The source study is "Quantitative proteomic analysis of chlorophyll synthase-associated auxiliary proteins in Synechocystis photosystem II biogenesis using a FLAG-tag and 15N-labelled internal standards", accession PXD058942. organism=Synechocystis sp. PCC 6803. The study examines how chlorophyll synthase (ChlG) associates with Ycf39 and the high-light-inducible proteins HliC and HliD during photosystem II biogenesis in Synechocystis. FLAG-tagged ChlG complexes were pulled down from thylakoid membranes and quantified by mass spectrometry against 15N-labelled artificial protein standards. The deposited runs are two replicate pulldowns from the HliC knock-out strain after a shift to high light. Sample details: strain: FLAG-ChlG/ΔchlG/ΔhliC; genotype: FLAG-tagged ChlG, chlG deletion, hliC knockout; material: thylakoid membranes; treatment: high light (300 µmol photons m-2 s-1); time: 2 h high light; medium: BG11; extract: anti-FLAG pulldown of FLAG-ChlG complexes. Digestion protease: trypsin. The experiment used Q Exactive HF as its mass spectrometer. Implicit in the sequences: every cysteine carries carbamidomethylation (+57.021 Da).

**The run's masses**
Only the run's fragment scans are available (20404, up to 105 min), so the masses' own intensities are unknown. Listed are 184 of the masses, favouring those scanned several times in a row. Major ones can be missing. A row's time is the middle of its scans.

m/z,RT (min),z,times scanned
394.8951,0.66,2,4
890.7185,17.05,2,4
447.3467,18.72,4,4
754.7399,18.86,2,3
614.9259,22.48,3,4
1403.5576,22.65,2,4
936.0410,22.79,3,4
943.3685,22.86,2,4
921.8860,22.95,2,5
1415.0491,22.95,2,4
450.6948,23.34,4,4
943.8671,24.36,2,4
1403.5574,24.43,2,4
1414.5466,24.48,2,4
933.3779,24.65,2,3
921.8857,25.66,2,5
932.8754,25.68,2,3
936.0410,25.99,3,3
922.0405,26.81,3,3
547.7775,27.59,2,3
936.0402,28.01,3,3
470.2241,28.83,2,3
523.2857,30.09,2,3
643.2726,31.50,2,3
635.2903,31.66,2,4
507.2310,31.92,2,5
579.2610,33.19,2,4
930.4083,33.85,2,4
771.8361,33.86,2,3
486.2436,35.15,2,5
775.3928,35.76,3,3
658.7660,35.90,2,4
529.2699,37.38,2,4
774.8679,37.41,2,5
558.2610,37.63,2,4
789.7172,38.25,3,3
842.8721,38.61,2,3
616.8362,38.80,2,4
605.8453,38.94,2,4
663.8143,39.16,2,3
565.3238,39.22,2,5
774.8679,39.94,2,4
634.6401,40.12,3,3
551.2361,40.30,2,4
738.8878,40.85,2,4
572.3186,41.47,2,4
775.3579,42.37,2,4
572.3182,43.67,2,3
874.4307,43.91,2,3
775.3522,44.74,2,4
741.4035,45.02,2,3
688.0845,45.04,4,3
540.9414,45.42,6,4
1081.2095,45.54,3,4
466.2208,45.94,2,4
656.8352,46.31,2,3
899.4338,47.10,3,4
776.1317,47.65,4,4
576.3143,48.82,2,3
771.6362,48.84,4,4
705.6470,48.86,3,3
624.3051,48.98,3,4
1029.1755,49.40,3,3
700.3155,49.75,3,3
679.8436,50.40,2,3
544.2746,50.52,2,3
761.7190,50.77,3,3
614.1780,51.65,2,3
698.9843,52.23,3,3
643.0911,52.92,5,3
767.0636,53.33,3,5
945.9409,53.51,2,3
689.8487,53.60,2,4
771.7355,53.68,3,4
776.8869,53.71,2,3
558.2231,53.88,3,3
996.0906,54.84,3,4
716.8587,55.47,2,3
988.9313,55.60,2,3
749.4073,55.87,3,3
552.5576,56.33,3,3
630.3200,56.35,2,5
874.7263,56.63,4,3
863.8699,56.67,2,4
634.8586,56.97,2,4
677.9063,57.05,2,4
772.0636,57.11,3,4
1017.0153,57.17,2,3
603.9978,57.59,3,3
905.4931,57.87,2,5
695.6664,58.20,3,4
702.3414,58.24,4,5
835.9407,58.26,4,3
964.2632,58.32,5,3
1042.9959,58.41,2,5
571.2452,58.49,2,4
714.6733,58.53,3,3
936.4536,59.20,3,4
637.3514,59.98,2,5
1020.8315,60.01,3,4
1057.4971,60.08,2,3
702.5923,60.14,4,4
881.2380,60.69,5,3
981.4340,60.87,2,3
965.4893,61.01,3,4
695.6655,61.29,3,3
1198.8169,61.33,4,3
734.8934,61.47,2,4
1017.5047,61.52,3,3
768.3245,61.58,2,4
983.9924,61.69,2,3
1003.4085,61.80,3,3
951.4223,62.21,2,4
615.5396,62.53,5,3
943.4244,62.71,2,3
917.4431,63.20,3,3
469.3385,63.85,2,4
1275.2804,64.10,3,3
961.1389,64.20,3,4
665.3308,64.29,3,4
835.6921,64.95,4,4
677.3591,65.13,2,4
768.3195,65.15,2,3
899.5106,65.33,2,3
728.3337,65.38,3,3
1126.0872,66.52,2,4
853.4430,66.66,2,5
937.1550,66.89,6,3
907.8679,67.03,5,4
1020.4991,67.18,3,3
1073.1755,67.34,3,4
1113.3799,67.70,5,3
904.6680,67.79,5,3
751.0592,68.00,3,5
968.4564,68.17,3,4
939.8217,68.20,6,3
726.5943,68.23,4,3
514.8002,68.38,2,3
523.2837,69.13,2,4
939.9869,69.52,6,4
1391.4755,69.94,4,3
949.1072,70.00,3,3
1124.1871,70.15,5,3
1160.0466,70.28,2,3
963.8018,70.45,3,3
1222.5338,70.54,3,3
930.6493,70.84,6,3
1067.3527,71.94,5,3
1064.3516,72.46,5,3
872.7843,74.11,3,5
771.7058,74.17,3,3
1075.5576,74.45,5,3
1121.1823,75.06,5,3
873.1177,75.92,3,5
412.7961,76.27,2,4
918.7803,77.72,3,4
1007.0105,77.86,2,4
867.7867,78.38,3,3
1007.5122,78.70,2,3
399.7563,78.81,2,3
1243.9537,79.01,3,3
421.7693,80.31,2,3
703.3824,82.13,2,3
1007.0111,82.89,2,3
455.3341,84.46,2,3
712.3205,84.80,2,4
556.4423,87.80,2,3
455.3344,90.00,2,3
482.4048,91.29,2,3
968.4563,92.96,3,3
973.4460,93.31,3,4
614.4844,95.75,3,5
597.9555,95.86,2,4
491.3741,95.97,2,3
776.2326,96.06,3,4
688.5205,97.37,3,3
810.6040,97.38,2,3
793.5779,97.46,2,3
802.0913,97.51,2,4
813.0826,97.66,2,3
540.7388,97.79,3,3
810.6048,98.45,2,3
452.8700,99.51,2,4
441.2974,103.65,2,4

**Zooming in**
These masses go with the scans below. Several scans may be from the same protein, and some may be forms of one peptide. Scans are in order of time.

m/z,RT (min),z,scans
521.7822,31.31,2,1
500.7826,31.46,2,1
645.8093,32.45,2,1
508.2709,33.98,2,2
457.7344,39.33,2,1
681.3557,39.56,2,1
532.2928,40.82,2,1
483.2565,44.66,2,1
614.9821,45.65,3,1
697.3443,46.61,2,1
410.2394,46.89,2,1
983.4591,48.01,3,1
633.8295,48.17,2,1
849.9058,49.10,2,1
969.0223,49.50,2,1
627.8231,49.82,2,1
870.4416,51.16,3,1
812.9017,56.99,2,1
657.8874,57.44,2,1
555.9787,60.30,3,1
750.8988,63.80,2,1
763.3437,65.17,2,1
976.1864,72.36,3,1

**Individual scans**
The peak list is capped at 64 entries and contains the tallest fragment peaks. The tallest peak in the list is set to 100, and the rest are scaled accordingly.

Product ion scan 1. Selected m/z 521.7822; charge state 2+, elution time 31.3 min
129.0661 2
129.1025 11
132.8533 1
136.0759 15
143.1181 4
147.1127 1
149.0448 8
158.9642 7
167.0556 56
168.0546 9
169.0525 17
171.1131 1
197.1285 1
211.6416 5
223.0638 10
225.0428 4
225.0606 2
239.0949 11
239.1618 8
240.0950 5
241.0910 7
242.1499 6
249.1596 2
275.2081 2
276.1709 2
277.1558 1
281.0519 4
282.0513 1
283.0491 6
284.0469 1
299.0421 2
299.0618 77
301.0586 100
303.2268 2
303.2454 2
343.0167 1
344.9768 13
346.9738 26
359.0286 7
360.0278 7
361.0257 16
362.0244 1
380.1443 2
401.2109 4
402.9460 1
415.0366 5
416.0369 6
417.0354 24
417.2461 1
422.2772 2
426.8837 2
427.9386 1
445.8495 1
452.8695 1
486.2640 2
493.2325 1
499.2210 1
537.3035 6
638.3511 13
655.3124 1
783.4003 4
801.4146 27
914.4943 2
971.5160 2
First choice: AGIYTDFKK, secure, 99%
Source protein: Small ribosomal subunit protein bS21 (rpsU, P48949)
Fragment annotation: y1 at 147.1127, y2 at 275.2081, y3 at 422.2772, y4 at 537.3035, y5 at 638.3511, y6 at 801.4146, y6^2+ at 401.2109, y7 at 914.4943, y8 at 971.5160, y8^2+ at 486.2640, b2 at 129.0661, b3 at 242.1499, y1-H2O at 129.1025, y6-H2O at 783.4003, imm Y at 136.0759

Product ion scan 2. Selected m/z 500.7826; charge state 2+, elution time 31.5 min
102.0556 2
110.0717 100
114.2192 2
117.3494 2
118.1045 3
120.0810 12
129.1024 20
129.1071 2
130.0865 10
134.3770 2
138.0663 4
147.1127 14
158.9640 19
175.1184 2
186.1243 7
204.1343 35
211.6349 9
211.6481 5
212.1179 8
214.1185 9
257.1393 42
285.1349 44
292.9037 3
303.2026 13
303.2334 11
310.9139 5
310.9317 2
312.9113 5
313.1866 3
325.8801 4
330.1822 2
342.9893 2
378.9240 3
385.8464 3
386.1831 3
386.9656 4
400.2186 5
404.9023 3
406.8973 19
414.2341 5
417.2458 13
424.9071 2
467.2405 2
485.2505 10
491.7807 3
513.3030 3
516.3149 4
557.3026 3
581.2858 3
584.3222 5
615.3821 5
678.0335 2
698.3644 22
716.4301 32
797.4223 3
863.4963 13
First choice: HFTVVNVGK, secure, 99%
Source protein: Large ribosomal subunit protein uL15 (rplO, P73303)
Fragment annotation: y1 at 147.1127, y2 at 204.1343, y3 at 303.2026, y4 at 417.2458, y5 at 516.3149, y6 at 615.3821, y7 at 716.4301, y8 at 863.4963, b2 at 285.1349, b3 at 386.1831, b4 at 485.2505, b5 at 584.3222, b6 at 698.3644, y1-H2O at 129.1024, y1-NH3 at 130.0865, y2-H2O at 186.1243, y4-NH3 at 400.2186, b4-H2O at 467.2405, a2 at 257.1393, precursor-H2O^2+ at 491.7807, VN internal at 214.1185, VVN internal at 313.1866, TVVN internal at 414.2341, imm H at 110.0717, imm F at 120.0810

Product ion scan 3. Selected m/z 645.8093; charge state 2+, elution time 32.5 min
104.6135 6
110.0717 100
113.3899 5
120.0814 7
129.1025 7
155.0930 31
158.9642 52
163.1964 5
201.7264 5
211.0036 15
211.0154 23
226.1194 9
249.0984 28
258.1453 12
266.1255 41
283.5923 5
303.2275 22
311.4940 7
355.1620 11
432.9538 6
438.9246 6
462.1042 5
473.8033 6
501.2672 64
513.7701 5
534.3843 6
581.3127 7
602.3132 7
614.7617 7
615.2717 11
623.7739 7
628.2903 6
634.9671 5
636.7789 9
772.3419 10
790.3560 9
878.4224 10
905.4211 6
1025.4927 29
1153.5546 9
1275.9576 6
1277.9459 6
First choice: HQFFETPQEK, secure, 99%
Source protein: Small ribosomal subunit protein bS21 (rpsU, P48949)
Fragment annotation: y4 at 501.2672, y5 at 602.3132, y7 at 878.4224, y8 at 1025.4927, y9 at 1153.5546, b2 at 266.1255, b6 at 790.3560, y1-H2O at 129.1025, y2-H2O at 258.1453, b2-NH3 at 249.0984, b6-H2O at 772.3419, PQ internal at 226.1194, PQE internal at 355.1620, imm H at 110.0717, imm F at 120.0814

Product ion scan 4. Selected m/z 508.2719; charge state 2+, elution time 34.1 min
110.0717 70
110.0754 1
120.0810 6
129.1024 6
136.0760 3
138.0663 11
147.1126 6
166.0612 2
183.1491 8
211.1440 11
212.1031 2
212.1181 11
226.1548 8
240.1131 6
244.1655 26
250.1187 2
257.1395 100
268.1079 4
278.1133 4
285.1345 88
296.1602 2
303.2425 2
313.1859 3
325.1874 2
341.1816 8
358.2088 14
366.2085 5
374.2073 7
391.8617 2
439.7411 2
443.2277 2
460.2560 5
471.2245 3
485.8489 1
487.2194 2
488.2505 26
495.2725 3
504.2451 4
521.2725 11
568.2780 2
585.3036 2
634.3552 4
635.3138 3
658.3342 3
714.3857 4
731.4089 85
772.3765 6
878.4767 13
First choice: HFPLYNPK, secure, 99%
Source protein: Large ribosomal subunit protein uL15 (rplO, P73303)
Fragment annotation: y1 at 147.1126, y2 at 244.1655, y3 at 358.2088, y4 at 521.2725, y5 at 634.3552, y6 at 731.4089, y6^2+ at 366.2085, y7 at 878.4767, y7^2+ at 439.7411, b2 at 285.1345, b4 at 495.2725, b5 at 658.3342, b6 at 772.3765, y1-H2O at 129.1024, y2-H2O at 226.1548, y3-NH3 at 341.1816, y4-NH3 at 504.2451, y6-NH3 at 714.3857, a2 at 257.1395, PL-CO internal at 183.1491, PL internal at 211.1440, NP internal at 212.1031, YN-CO internal at 250.1187, YN internal at 278.1133, PLY internal at 374.2073, PLYN internal at 488.2505, PLYNP internal at 585.3036, imm H at 110.0717, imm F at 120.0810, imm Y at 136.0760

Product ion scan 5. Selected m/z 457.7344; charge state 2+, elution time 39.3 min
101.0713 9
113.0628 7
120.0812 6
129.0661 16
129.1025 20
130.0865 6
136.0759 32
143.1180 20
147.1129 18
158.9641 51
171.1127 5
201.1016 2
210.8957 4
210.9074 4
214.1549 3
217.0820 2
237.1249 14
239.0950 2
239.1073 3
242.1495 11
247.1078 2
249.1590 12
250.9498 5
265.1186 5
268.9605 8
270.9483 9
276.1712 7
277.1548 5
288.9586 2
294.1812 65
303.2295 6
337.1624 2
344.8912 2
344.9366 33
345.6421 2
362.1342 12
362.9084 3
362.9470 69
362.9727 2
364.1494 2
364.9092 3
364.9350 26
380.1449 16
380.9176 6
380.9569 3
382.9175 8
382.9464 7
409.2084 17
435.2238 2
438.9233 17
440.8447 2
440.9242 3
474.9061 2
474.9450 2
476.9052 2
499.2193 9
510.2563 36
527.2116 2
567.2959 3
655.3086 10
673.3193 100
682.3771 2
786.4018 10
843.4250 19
Relative to scan 1, this peptide measures about 128.10 Da lighter. Shared peaks include scan 1's b2, b3 and y1. Shifted by that mass, divided by the ion's charge: scan 1's y3 to 294.1812 (y2 here), y4 to 409.2084 (y3 here), y5 to 510.2563 (y4 here), y6 to 673.3193 (y5 here), y6^2+ to 337.1624 (y5^2+ here).
First choice: AGIYTDFK, secure, 99%
Source protein: Small ribosomal subunit protein bS21 (rpsU, P48949)
Fragment annotation: y1 at 147.1129, y2 at 294.1812, y3 at 409.2084, y4 at 510.2563, y5 at 673.3193, y5^2+ at 337.1624, y6 at 786.4018, y7 at 843.4250, b2 at 129.0661, b3 at 242.1495, y1-H2O at 129.1025, y1-NH3 at 130.0865, y2-H2O at 276.1712, y2-NH3 at 277.1548, y5-H2O at 655.3086, a2 at 101.0713, a3 at 214.1549, GI-CO internal at 143.1180, GI internal at 171.1127, TD internal at 217.0820, YT-CO internal at 237.1249, YT-H2O internal at 247.1078, YT internal at 265.1186, YTD-H2O internal at 362.1342, TDF internal at 364.1494, YTD internal at 380.1449, GIYT internal at 435.2238, YTDF internal at 527.2116, imm F at 120.0812, imm Y at 136.0759

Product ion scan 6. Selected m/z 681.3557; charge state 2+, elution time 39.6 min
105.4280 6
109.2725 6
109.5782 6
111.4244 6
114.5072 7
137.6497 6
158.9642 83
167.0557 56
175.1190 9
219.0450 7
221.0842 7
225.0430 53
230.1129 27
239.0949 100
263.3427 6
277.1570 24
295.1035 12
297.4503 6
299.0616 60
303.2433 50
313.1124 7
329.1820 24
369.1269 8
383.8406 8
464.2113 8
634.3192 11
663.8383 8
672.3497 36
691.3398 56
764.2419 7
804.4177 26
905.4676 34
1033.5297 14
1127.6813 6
First choice: QSLQTLGGISSDR, secure, 99%
Source protein: Protein FLAP1 homolog A (flpA, P74433)
Fragment annotation: y1 at 175.1190, y4 at 464.2113, y6 at 634.3192, y7 at 691.3398, y8 at 804.4177, y9 at 905.4676, y10 at 1033.5297, b3 at 329.1820, precursor-H2O^2+ at 672.3497

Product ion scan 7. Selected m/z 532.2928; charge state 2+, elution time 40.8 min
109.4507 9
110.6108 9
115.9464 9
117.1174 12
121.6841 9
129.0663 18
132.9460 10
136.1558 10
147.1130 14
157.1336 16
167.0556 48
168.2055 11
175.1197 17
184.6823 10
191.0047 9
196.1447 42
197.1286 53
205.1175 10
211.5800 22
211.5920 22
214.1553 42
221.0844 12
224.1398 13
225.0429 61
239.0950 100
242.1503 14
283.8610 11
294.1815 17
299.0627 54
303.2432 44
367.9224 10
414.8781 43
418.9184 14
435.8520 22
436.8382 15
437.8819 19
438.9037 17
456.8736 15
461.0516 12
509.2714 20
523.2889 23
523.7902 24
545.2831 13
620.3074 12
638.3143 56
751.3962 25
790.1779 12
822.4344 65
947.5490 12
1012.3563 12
First choice: QIALESQFK, secure, 99%
Source protein: Photosystem I-associated linker protein CpcL (cpcL, P74625)
Fragment annotation: y1 at 147.1130, y2 at 294.1815, y4 at 509.2714, y5 at 638.3143, y6 at 751.3962, y7 at 822.4344, b2 at 242.1503, y5-H2O at 620.3074, b2-H2O at 224.1398, a2 at 214.1553, precursor-H2O^2+ at 523.2889, precursor-H2O^2+ M+1 at 523.7902

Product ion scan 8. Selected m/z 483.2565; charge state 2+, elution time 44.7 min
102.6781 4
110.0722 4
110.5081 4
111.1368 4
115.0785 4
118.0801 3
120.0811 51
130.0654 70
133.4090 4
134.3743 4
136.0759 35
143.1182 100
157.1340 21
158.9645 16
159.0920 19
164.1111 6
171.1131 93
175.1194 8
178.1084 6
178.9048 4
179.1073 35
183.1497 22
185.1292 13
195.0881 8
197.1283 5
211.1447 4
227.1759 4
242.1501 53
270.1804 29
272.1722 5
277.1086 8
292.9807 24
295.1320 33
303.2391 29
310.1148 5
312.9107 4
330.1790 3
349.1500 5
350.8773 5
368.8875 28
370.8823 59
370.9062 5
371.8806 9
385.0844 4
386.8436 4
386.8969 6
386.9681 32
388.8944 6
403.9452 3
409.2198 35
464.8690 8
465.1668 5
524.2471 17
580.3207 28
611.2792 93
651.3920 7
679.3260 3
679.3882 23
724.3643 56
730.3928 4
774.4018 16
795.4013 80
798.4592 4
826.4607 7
First choice: GLALSDSFR, secure, 99%
Source protein: Photosystem I-associated linker protein CpcL (cpcL, P74625)
Fragment annotation: y1 at 175.1194, y3 at 409.2198, y4 at 524.2471, y5 at 611.2792, y6 at 724.3643, y7 at 795.4013, b2 at 171.1131, b3 at 242.1501, a2 at 143.1182, LA-CO internal at 157.1340, LA internal at 185.1292, imm F at 120.0811

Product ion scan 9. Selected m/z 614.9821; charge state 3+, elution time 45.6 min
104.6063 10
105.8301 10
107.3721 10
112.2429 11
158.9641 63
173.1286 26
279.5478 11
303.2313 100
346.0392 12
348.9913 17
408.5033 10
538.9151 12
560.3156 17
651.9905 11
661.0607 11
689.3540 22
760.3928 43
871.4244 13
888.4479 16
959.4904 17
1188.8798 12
First choice: SIQAVAENAAQAESAVQR, probable, 90%
Source protein: Putative methyl-accepting chemotaxis protein sll0041 (sll0041, Q55445)
Fragment annotation: y5 at 560.3156, y6 at 689.3540, y7 at 760.3928, y8 at 888.4479, y9 at 959.4904, y8-NH3 at 871.4244, a2 at 173.1286

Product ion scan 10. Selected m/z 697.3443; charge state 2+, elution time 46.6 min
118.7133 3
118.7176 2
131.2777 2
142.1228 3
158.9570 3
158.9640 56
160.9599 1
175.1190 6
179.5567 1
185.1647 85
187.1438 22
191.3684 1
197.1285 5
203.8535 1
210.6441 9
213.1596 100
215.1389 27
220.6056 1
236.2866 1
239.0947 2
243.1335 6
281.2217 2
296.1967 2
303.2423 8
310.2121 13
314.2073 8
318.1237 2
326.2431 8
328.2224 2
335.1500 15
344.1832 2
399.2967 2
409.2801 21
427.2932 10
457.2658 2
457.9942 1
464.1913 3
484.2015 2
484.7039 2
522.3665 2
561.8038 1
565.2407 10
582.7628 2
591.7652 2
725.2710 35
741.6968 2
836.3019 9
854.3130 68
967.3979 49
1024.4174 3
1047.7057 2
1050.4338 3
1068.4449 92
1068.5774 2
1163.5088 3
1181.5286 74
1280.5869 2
First choice: LVITLECTECR, secure, 99%
Source protein: Large ribosomal subunit protein bL33 (rpmG, P48958)
Fragment annotation: y1 at 175.1190, y2 at 335.1500, y3 at 464.1913, y4 at 565.2407, y5 at 725.2710, y6 at 854.3130, y7 at 967.3979, y7^2+ at 484.2015, y8 at 1068.4449, y9 at 1181.5286, y10 at 1280.5869, b2 at 213.1596, b3 at 326.2431, b4 at 427.2932, y2-NH3 at 318.1237, y6-H2O at 836.3019, y8-H2O at 1050.4338, y9-H2O at 1163.5088, b4-H2O at 409.2801, b5-H2O at 522.3665, a2 at 185.1647, a4 at 399.2967, IT-CO internal at 187.1438, IT-H2O internal at 197.1285, IT internal at 215.1389, LE internal at 243.1335, VIT-H2O internal at 296.1967, ITL-H2O internal at 310.2121, VIT internal at 314.2073, ITL internal at 328.2224, TLE internal at 344.1832, ITLE internal at 457.2658, y7^2+ M+1 at 484.7039

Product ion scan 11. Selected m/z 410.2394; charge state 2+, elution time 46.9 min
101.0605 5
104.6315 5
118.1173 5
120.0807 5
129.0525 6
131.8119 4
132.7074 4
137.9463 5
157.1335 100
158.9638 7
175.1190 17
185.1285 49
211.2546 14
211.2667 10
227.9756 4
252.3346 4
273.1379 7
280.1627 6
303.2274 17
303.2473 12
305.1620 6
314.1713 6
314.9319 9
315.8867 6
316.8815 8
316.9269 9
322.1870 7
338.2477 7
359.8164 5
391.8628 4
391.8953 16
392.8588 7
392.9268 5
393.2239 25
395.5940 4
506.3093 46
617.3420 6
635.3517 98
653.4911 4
First choice: ALELAFR, probable, 85%
Source protein: Phycobiliprotein ApcE (apcE, Q55544)
Fragment annotation: y1 at 175.1190, y2 at 322.1870, y3 at 393.2239, y4 at 506.3093, y5 at 635.3517, b2 at 185.1285, b3 at 314.1713, y2-NH3 at 305.1620, y5-H2O at 617.3420, a2 at 157.1335, imm F at 120.0807

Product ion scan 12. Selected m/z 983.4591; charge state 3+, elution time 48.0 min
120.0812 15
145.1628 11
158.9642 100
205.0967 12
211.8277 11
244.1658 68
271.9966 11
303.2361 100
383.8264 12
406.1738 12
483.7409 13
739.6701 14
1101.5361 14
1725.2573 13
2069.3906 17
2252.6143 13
First choice: FGSNPENDQVEYHVTVTTEVNDIDPK selected as M+1, uncertain, 60%
Source protein: Slr1854 protein (slr1854, P73605), if the peptide is right
Fragment annotation: y2 at 244.1658, y19^2+ at 1101.5361, b2 at 205.0967, b4 at 406.1738, imm F at 120.0812

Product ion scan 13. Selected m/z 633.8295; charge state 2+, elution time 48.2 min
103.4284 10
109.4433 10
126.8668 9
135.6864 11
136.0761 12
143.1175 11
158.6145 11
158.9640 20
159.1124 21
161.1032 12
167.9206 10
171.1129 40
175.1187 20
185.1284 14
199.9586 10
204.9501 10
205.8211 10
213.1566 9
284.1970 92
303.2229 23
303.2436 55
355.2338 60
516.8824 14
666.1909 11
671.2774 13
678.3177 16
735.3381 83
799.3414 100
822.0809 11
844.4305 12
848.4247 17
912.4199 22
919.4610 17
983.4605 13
First choice: GIIAIGAYAM(+15.99)DR, secure, 99%
Source protein: Slr1854 protein (slr1854, P73605)
Fragment annotation: y1 at 175.1187, y5 at 671.2774, y7 at 799.3414, y8 at 912.4199, y9 at 983.4605, b2 at 171.1129, b3 at 284.1970, b4 at 355.2338, y6-CH4SO at 678.3177, y7-CH4SO at 735.3381, y8-CH4SO at 848.4247, y9-CH4SO at 919.4610, a2 at 143.1175, IA internal at 185.1284, imm Y at 136.0761

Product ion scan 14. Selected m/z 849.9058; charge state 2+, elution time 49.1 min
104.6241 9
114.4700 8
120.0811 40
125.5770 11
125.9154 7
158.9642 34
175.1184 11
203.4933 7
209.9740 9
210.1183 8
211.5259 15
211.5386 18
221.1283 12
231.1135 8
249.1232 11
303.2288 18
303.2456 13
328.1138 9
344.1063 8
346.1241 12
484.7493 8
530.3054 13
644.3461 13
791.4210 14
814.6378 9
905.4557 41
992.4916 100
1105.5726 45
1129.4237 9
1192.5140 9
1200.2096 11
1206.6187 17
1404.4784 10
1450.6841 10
First choice: FTDETLSNFNNQLR, secure, 99%
Source protein: Protein FLAP1 homolog A (flpA, P74433)
Fragment annotation: y1 at 175.1184, y4 at 530.3054, y5 at 644.3461, y6 at 791.4210, y7 at 905.4557, y8 at 992.4916, y9 at 1105.5726, y10 at 1206.6187, y12 at 1450.6841, b2 at 249.1232, b2-H2O at 231.1135, a2 at 221.1283, TDE-H2O internal at 328.1138, TDE internal at 346.1241, imm F at 120.0811

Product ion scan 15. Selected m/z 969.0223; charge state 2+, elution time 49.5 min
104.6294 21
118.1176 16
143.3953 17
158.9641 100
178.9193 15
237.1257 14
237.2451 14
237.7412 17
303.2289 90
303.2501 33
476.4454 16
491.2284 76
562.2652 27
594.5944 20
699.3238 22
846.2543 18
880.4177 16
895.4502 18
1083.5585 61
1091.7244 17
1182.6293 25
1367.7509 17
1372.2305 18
First choice: VLGNGELAVALTVHAPCSK selected as M+1, probable, 90%
Source protein: Large ribosomal subunit protein uL15 (rplO, P73303)
Fragment annotation: y4 at 491.2284, y5 at 562.2652, y6 at 699.3238, y10 at 1083.5585, y11 at 1182.6293

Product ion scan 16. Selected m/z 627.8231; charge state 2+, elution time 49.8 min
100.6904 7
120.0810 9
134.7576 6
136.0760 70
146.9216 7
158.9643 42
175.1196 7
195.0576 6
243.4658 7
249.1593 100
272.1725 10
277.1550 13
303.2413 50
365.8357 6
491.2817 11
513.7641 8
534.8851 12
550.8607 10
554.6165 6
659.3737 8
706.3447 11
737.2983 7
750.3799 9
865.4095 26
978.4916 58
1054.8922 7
First choice: YILDCVGSLSK, probable, 90%
Source protein: Sll1130 protein (sll1130, P73488)
Fragment annotation: y5 at 491.2817, y7 at 750.3799, y8 at 865.4095, y9 at 978.4916, b2 at 277.1550, a2 at 249.1593, imm Y at 136.0760

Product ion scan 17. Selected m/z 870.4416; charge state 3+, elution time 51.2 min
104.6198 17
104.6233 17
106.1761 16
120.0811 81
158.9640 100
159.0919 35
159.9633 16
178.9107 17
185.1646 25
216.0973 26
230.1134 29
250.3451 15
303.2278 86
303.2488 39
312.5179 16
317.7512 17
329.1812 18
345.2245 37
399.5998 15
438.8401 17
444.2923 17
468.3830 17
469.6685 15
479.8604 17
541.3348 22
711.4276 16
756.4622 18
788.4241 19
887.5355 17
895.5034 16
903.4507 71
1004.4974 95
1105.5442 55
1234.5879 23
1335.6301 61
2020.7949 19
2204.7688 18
First choice: IVTQVQTAASQFTETTDTNEVAVR, probable, 90%
Source protein: Putative methyl-accepting chemotaxis protein sll0041 (sll0041, Q55445)
Fragment annotation: y3 at 345.2245, y4 at 444.2923, y7 at 788.4241, y8 at 903.4507, y9 at 1004.4974, y10 at 1105.5442, y11 at 1234.5879, y12 at 1335.6301, b5 at 541.3348, a2 at 185.1646, SQ internal at 216.0973, TQ internal at 230.1134, VTQ internal at 329.1812, imm F at 120.0811

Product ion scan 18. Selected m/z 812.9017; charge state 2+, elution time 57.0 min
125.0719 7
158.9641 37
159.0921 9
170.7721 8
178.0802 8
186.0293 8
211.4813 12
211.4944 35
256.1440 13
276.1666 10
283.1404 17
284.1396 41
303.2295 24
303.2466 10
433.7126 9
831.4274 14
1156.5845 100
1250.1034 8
First choice: NAPWPLDTPIEDTR, probable, 90%
Source protein: Sll1130 protein (sll1130, P73488)
Fragment annotation: y2 at 276.1666, y7 at 831.4274, y10 at 1156.5845, b3 at 283.1404, PW-CO internal at 256.1440, PW internal at 284.1396, imm W at 159.0921

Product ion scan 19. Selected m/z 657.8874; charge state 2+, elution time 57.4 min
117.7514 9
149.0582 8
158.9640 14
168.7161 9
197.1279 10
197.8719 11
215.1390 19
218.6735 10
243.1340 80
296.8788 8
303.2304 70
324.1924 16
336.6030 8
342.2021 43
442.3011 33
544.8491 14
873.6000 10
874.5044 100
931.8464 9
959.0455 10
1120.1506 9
First choice: ELVVPSFTPVVK, probable, 90%
Source protein: Phycobiliprotein ApcE (apcE, Q55544)
Fragment annotation: y4 at 442.3011, y8 at 874.5044, b2 at 243.1340, b3 at 342.2021, b3-H2O at 324.1924, a2 at 215.1390, VP internal at 197.1279

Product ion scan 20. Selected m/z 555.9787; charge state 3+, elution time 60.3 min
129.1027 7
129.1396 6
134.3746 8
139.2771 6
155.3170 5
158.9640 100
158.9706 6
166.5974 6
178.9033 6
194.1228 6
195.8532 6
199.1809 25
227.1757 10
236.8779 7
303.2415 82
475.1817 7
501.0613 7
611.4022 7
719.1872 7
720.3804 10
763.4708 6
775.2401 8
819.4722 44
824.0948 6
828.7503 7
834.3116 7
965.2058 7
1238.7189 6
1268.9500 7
First choice: ILEDFTKPLSLSFR, uncertain, 60%
Source protein: ATP synthase subunit a (atpB, P27178), if the peptide is right
Fragment annotation: y7 at 819.4722, y12^2+ at 720.3804, b2 at 227.1757, a2 at 199.1809

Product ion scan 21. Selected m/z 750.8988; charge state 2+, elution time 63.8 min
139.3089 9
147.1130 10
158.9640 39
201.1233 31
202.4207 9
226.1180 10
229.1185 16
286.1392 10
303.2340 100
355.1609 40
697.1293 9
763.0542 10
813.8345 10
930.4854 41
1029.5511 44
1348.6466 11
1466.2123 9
First choice: DLGSVVEDVQAQIK, probable, 90%
Source protein: Cation or drug efflux system protein (slr0794, Q55935)
Fragment annotation: y1 at 147.1130, y8 at 930.4854, y9 at 1029.5511, b2 at 229.1185, b3 at 286.1392, b4-H2O at 355.1609, a2 at 201.1233

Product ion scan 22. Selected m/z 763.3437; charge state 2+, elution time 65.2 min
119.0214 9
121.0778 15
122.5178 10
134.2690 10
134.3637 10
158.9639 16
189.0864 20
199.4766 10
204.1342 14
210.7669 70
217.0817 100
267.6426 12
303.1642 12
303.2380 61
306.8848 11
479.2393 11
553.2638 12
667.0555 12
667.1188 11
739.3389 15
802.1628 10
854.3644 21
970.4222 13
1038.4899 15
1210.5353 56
First choice: SEVGDALDWFSDGK, secure, 99%
Source protein: Putative methyl-accepting chemotaxis protein sll0041 (sll0041, Q55445)
Fragment annotation: y2 at 204.1342, y5 at 553.2638, y6 at 739.3389, y7 at 854.3644, y9 at 1038.4899, y11 at 1210.5353, b2 at 217.0817, a2 at 189.0864

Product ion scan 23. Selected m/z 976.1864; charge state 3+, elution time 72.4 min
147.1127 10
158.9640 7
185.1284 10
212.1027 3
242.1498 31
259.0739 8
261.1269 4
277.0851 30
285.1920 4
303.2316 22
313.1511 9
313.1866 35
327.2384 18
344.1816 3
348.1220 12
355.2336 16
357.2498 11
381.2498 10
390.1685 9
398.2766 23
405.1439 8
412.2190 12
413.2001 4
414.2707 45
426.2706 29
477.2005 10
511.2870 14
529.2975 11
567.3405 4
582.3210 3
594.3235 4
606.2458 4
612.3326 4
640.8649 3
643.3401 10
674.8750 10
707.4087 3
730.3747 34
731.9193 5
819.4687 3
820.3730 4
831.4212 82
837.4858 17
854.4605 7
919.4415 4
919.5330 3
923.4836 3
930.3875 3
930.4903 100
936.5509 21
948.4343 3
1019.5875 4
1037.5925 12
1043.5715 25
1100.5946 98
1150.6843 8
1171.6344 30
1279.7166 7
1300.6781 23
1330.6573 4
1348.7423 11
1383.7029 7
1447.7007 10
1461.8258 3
First choice: LAGLAPNTVVTLESLM(+15.99)EAGIVTSNDGPLK, secure, 99%
Source protein: Large ribosomal subunit protein uL15 (rplO, P73303)
Fragment annotation: y1 at 147.1127, y3 at 357.2498, y4 at 414.2707, y5 at 529.2975, y6 at 643.3401, y7 at 730.3747, y8 at 831.4212, y9 at 930.4903, y10 at 1043.5715, y11 at 1100.5946, y12 at 1171.6344, y13 at 1300.6781, y14 at 1447.7007, b2 at 185.1284, b3 at 242.1498, b4 at 355.2336, b5 at 426.2706, b9 at 837.4858, b10 at 936.5509, b11 at 1037.5925, b12 at 1150.6843, b13 at 1279.7166, y5-H2O at 511.2870, y14-CH4SO at 1383.7029, b9-H2O at 819.4687, b10-NH3 at 919.5330, b11-H2O at 1019.5875, b14-H2O at 1348.7423, b15-H2O at 1461.8258, a4 at 327.2384, a5 at 398.2766, PN internal at 212.1027, M(+15.99)E-H2O internal at 259.0739, LM(+15.99) internal at 261.1269, M(+15.99)E internal at 277.0851, PNT internal at 313.1511, AGLA internal at 313.1866, TLE internal at 344.1816, M(+15.99)EA internal at 348.1220, LM(+15.99)E internal at 390.1685, M(+15.99)EAG internal at 405.1439, PNTV internal at 412.2190, ESLM(+15.99) internal at 477.2005, PNTVVT internal at 612.3326

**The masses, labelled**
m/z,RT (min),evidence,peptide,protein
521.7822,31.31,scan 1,AGIYTDFKK,rpsU
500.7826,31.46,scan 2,HFTVVNVGK,rplO
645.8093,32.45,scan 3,HQFFETPQEK,rpsU
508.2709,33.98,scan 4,HFPLYNPK,rplO
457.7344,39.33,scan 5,AGIYTDFK,rpsU
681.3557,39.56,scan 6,QSLQTLGGISSDR,flpA
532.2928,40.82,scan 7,QIALESQFK,cpcL
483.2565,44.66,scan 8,GLALSDSFR,cpcL
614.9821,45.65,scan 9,SIQAVAENAAQAESAVQR,sll0041
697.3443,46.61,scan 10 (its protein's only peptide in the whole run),LVITLECTECR,rpmG (rests on one peptide)
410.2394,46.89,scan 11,ALELAFR,apcE
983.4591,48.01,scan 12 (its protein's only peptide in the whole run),FGSNPENDQVEYHVTVTTEVNDIDPK selected as M+1 (uncertain),"Slr1854 protein (P73605), if the peptide is right (rests on one peptide)"
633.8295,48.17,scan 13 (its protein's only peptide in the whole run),GIIAIGAYAM(+15.99)DR,Slr1854 protein (P73605) (rests on one peptide)
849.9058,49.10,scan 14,FTDETLSNFNNQLR,flpA
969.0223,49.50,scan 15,VLGNGELAVALTVHAPCSK selected as M+1,rplO
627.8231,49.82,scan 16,YILDCVGSLSK,Sll1130 protein (P73488)
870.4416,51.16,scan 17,IVTQVQTAASQFTETTDTNEVAVR,sll0041
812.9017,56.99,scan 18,NAPWPLDTPIEDTR,Sll1130 protein (P73488)
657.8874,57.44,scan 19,ELVVPSFTPVVK,apcE
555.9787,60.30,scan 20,ILEDFTKPLSLSFR (uncertain),"atpB, if the peptide is right"
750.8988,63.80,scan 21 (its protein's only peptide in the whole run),DLGSVVEDVQAQIK,Cation or drug efflux system protein (Q55935) (rests on one peptide)
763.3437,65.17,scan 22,SEVGDALDWFSDGK,sll0041
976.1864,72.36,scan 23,LAGLAPNTVVTLESLM(+15.99)EAGIVTSNDGPLK,rplO

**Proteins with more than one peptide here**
- Scans 1, 3 and 5: 3 peptides of Small ribosomal subunit protein bS21 (rpsU, P48949). These scans cover residues 26-44 of its 60 residues.
- Scans 2, 4, 15 and 23: 4 peptides of Large ribosomal subunit protein uL15 (rplO, P73303). These scans cover residues 66-130 of its 147 residues.
- Scans 6 and 14: 2 peptides of Protein FLAP1 homolog A (flpA, P74433). These scans cover residues 227-240 and 289-301 of its 333 residues.
- Scans 7 and 8: 2 peptides of Photosystem I-associated linker protein CpcL (cpcL, P74625). These scans cover residues 65-73 and 85-93 of its 249 residues.
- Scans 9, 17 and 22: 3 peptides of Putative methyl-accepting chemotaxis protein sll0041 (sll0041, Q55445). These scans cover residues 57-70, 720-743 and 769-786 of its 1000 residues.
- Scans 11 and 19: 2 peptides of Phycobiliprotein ApcE (apcE, Q55544). These scans cover residues 342-348 and 882-893 of its 896 residues.
- Scans 16 and 18: 2 peptides of Sll1130 protein (sll1130, P73488). These scans cover residues 54-67 and 88-98 of its 115 residues.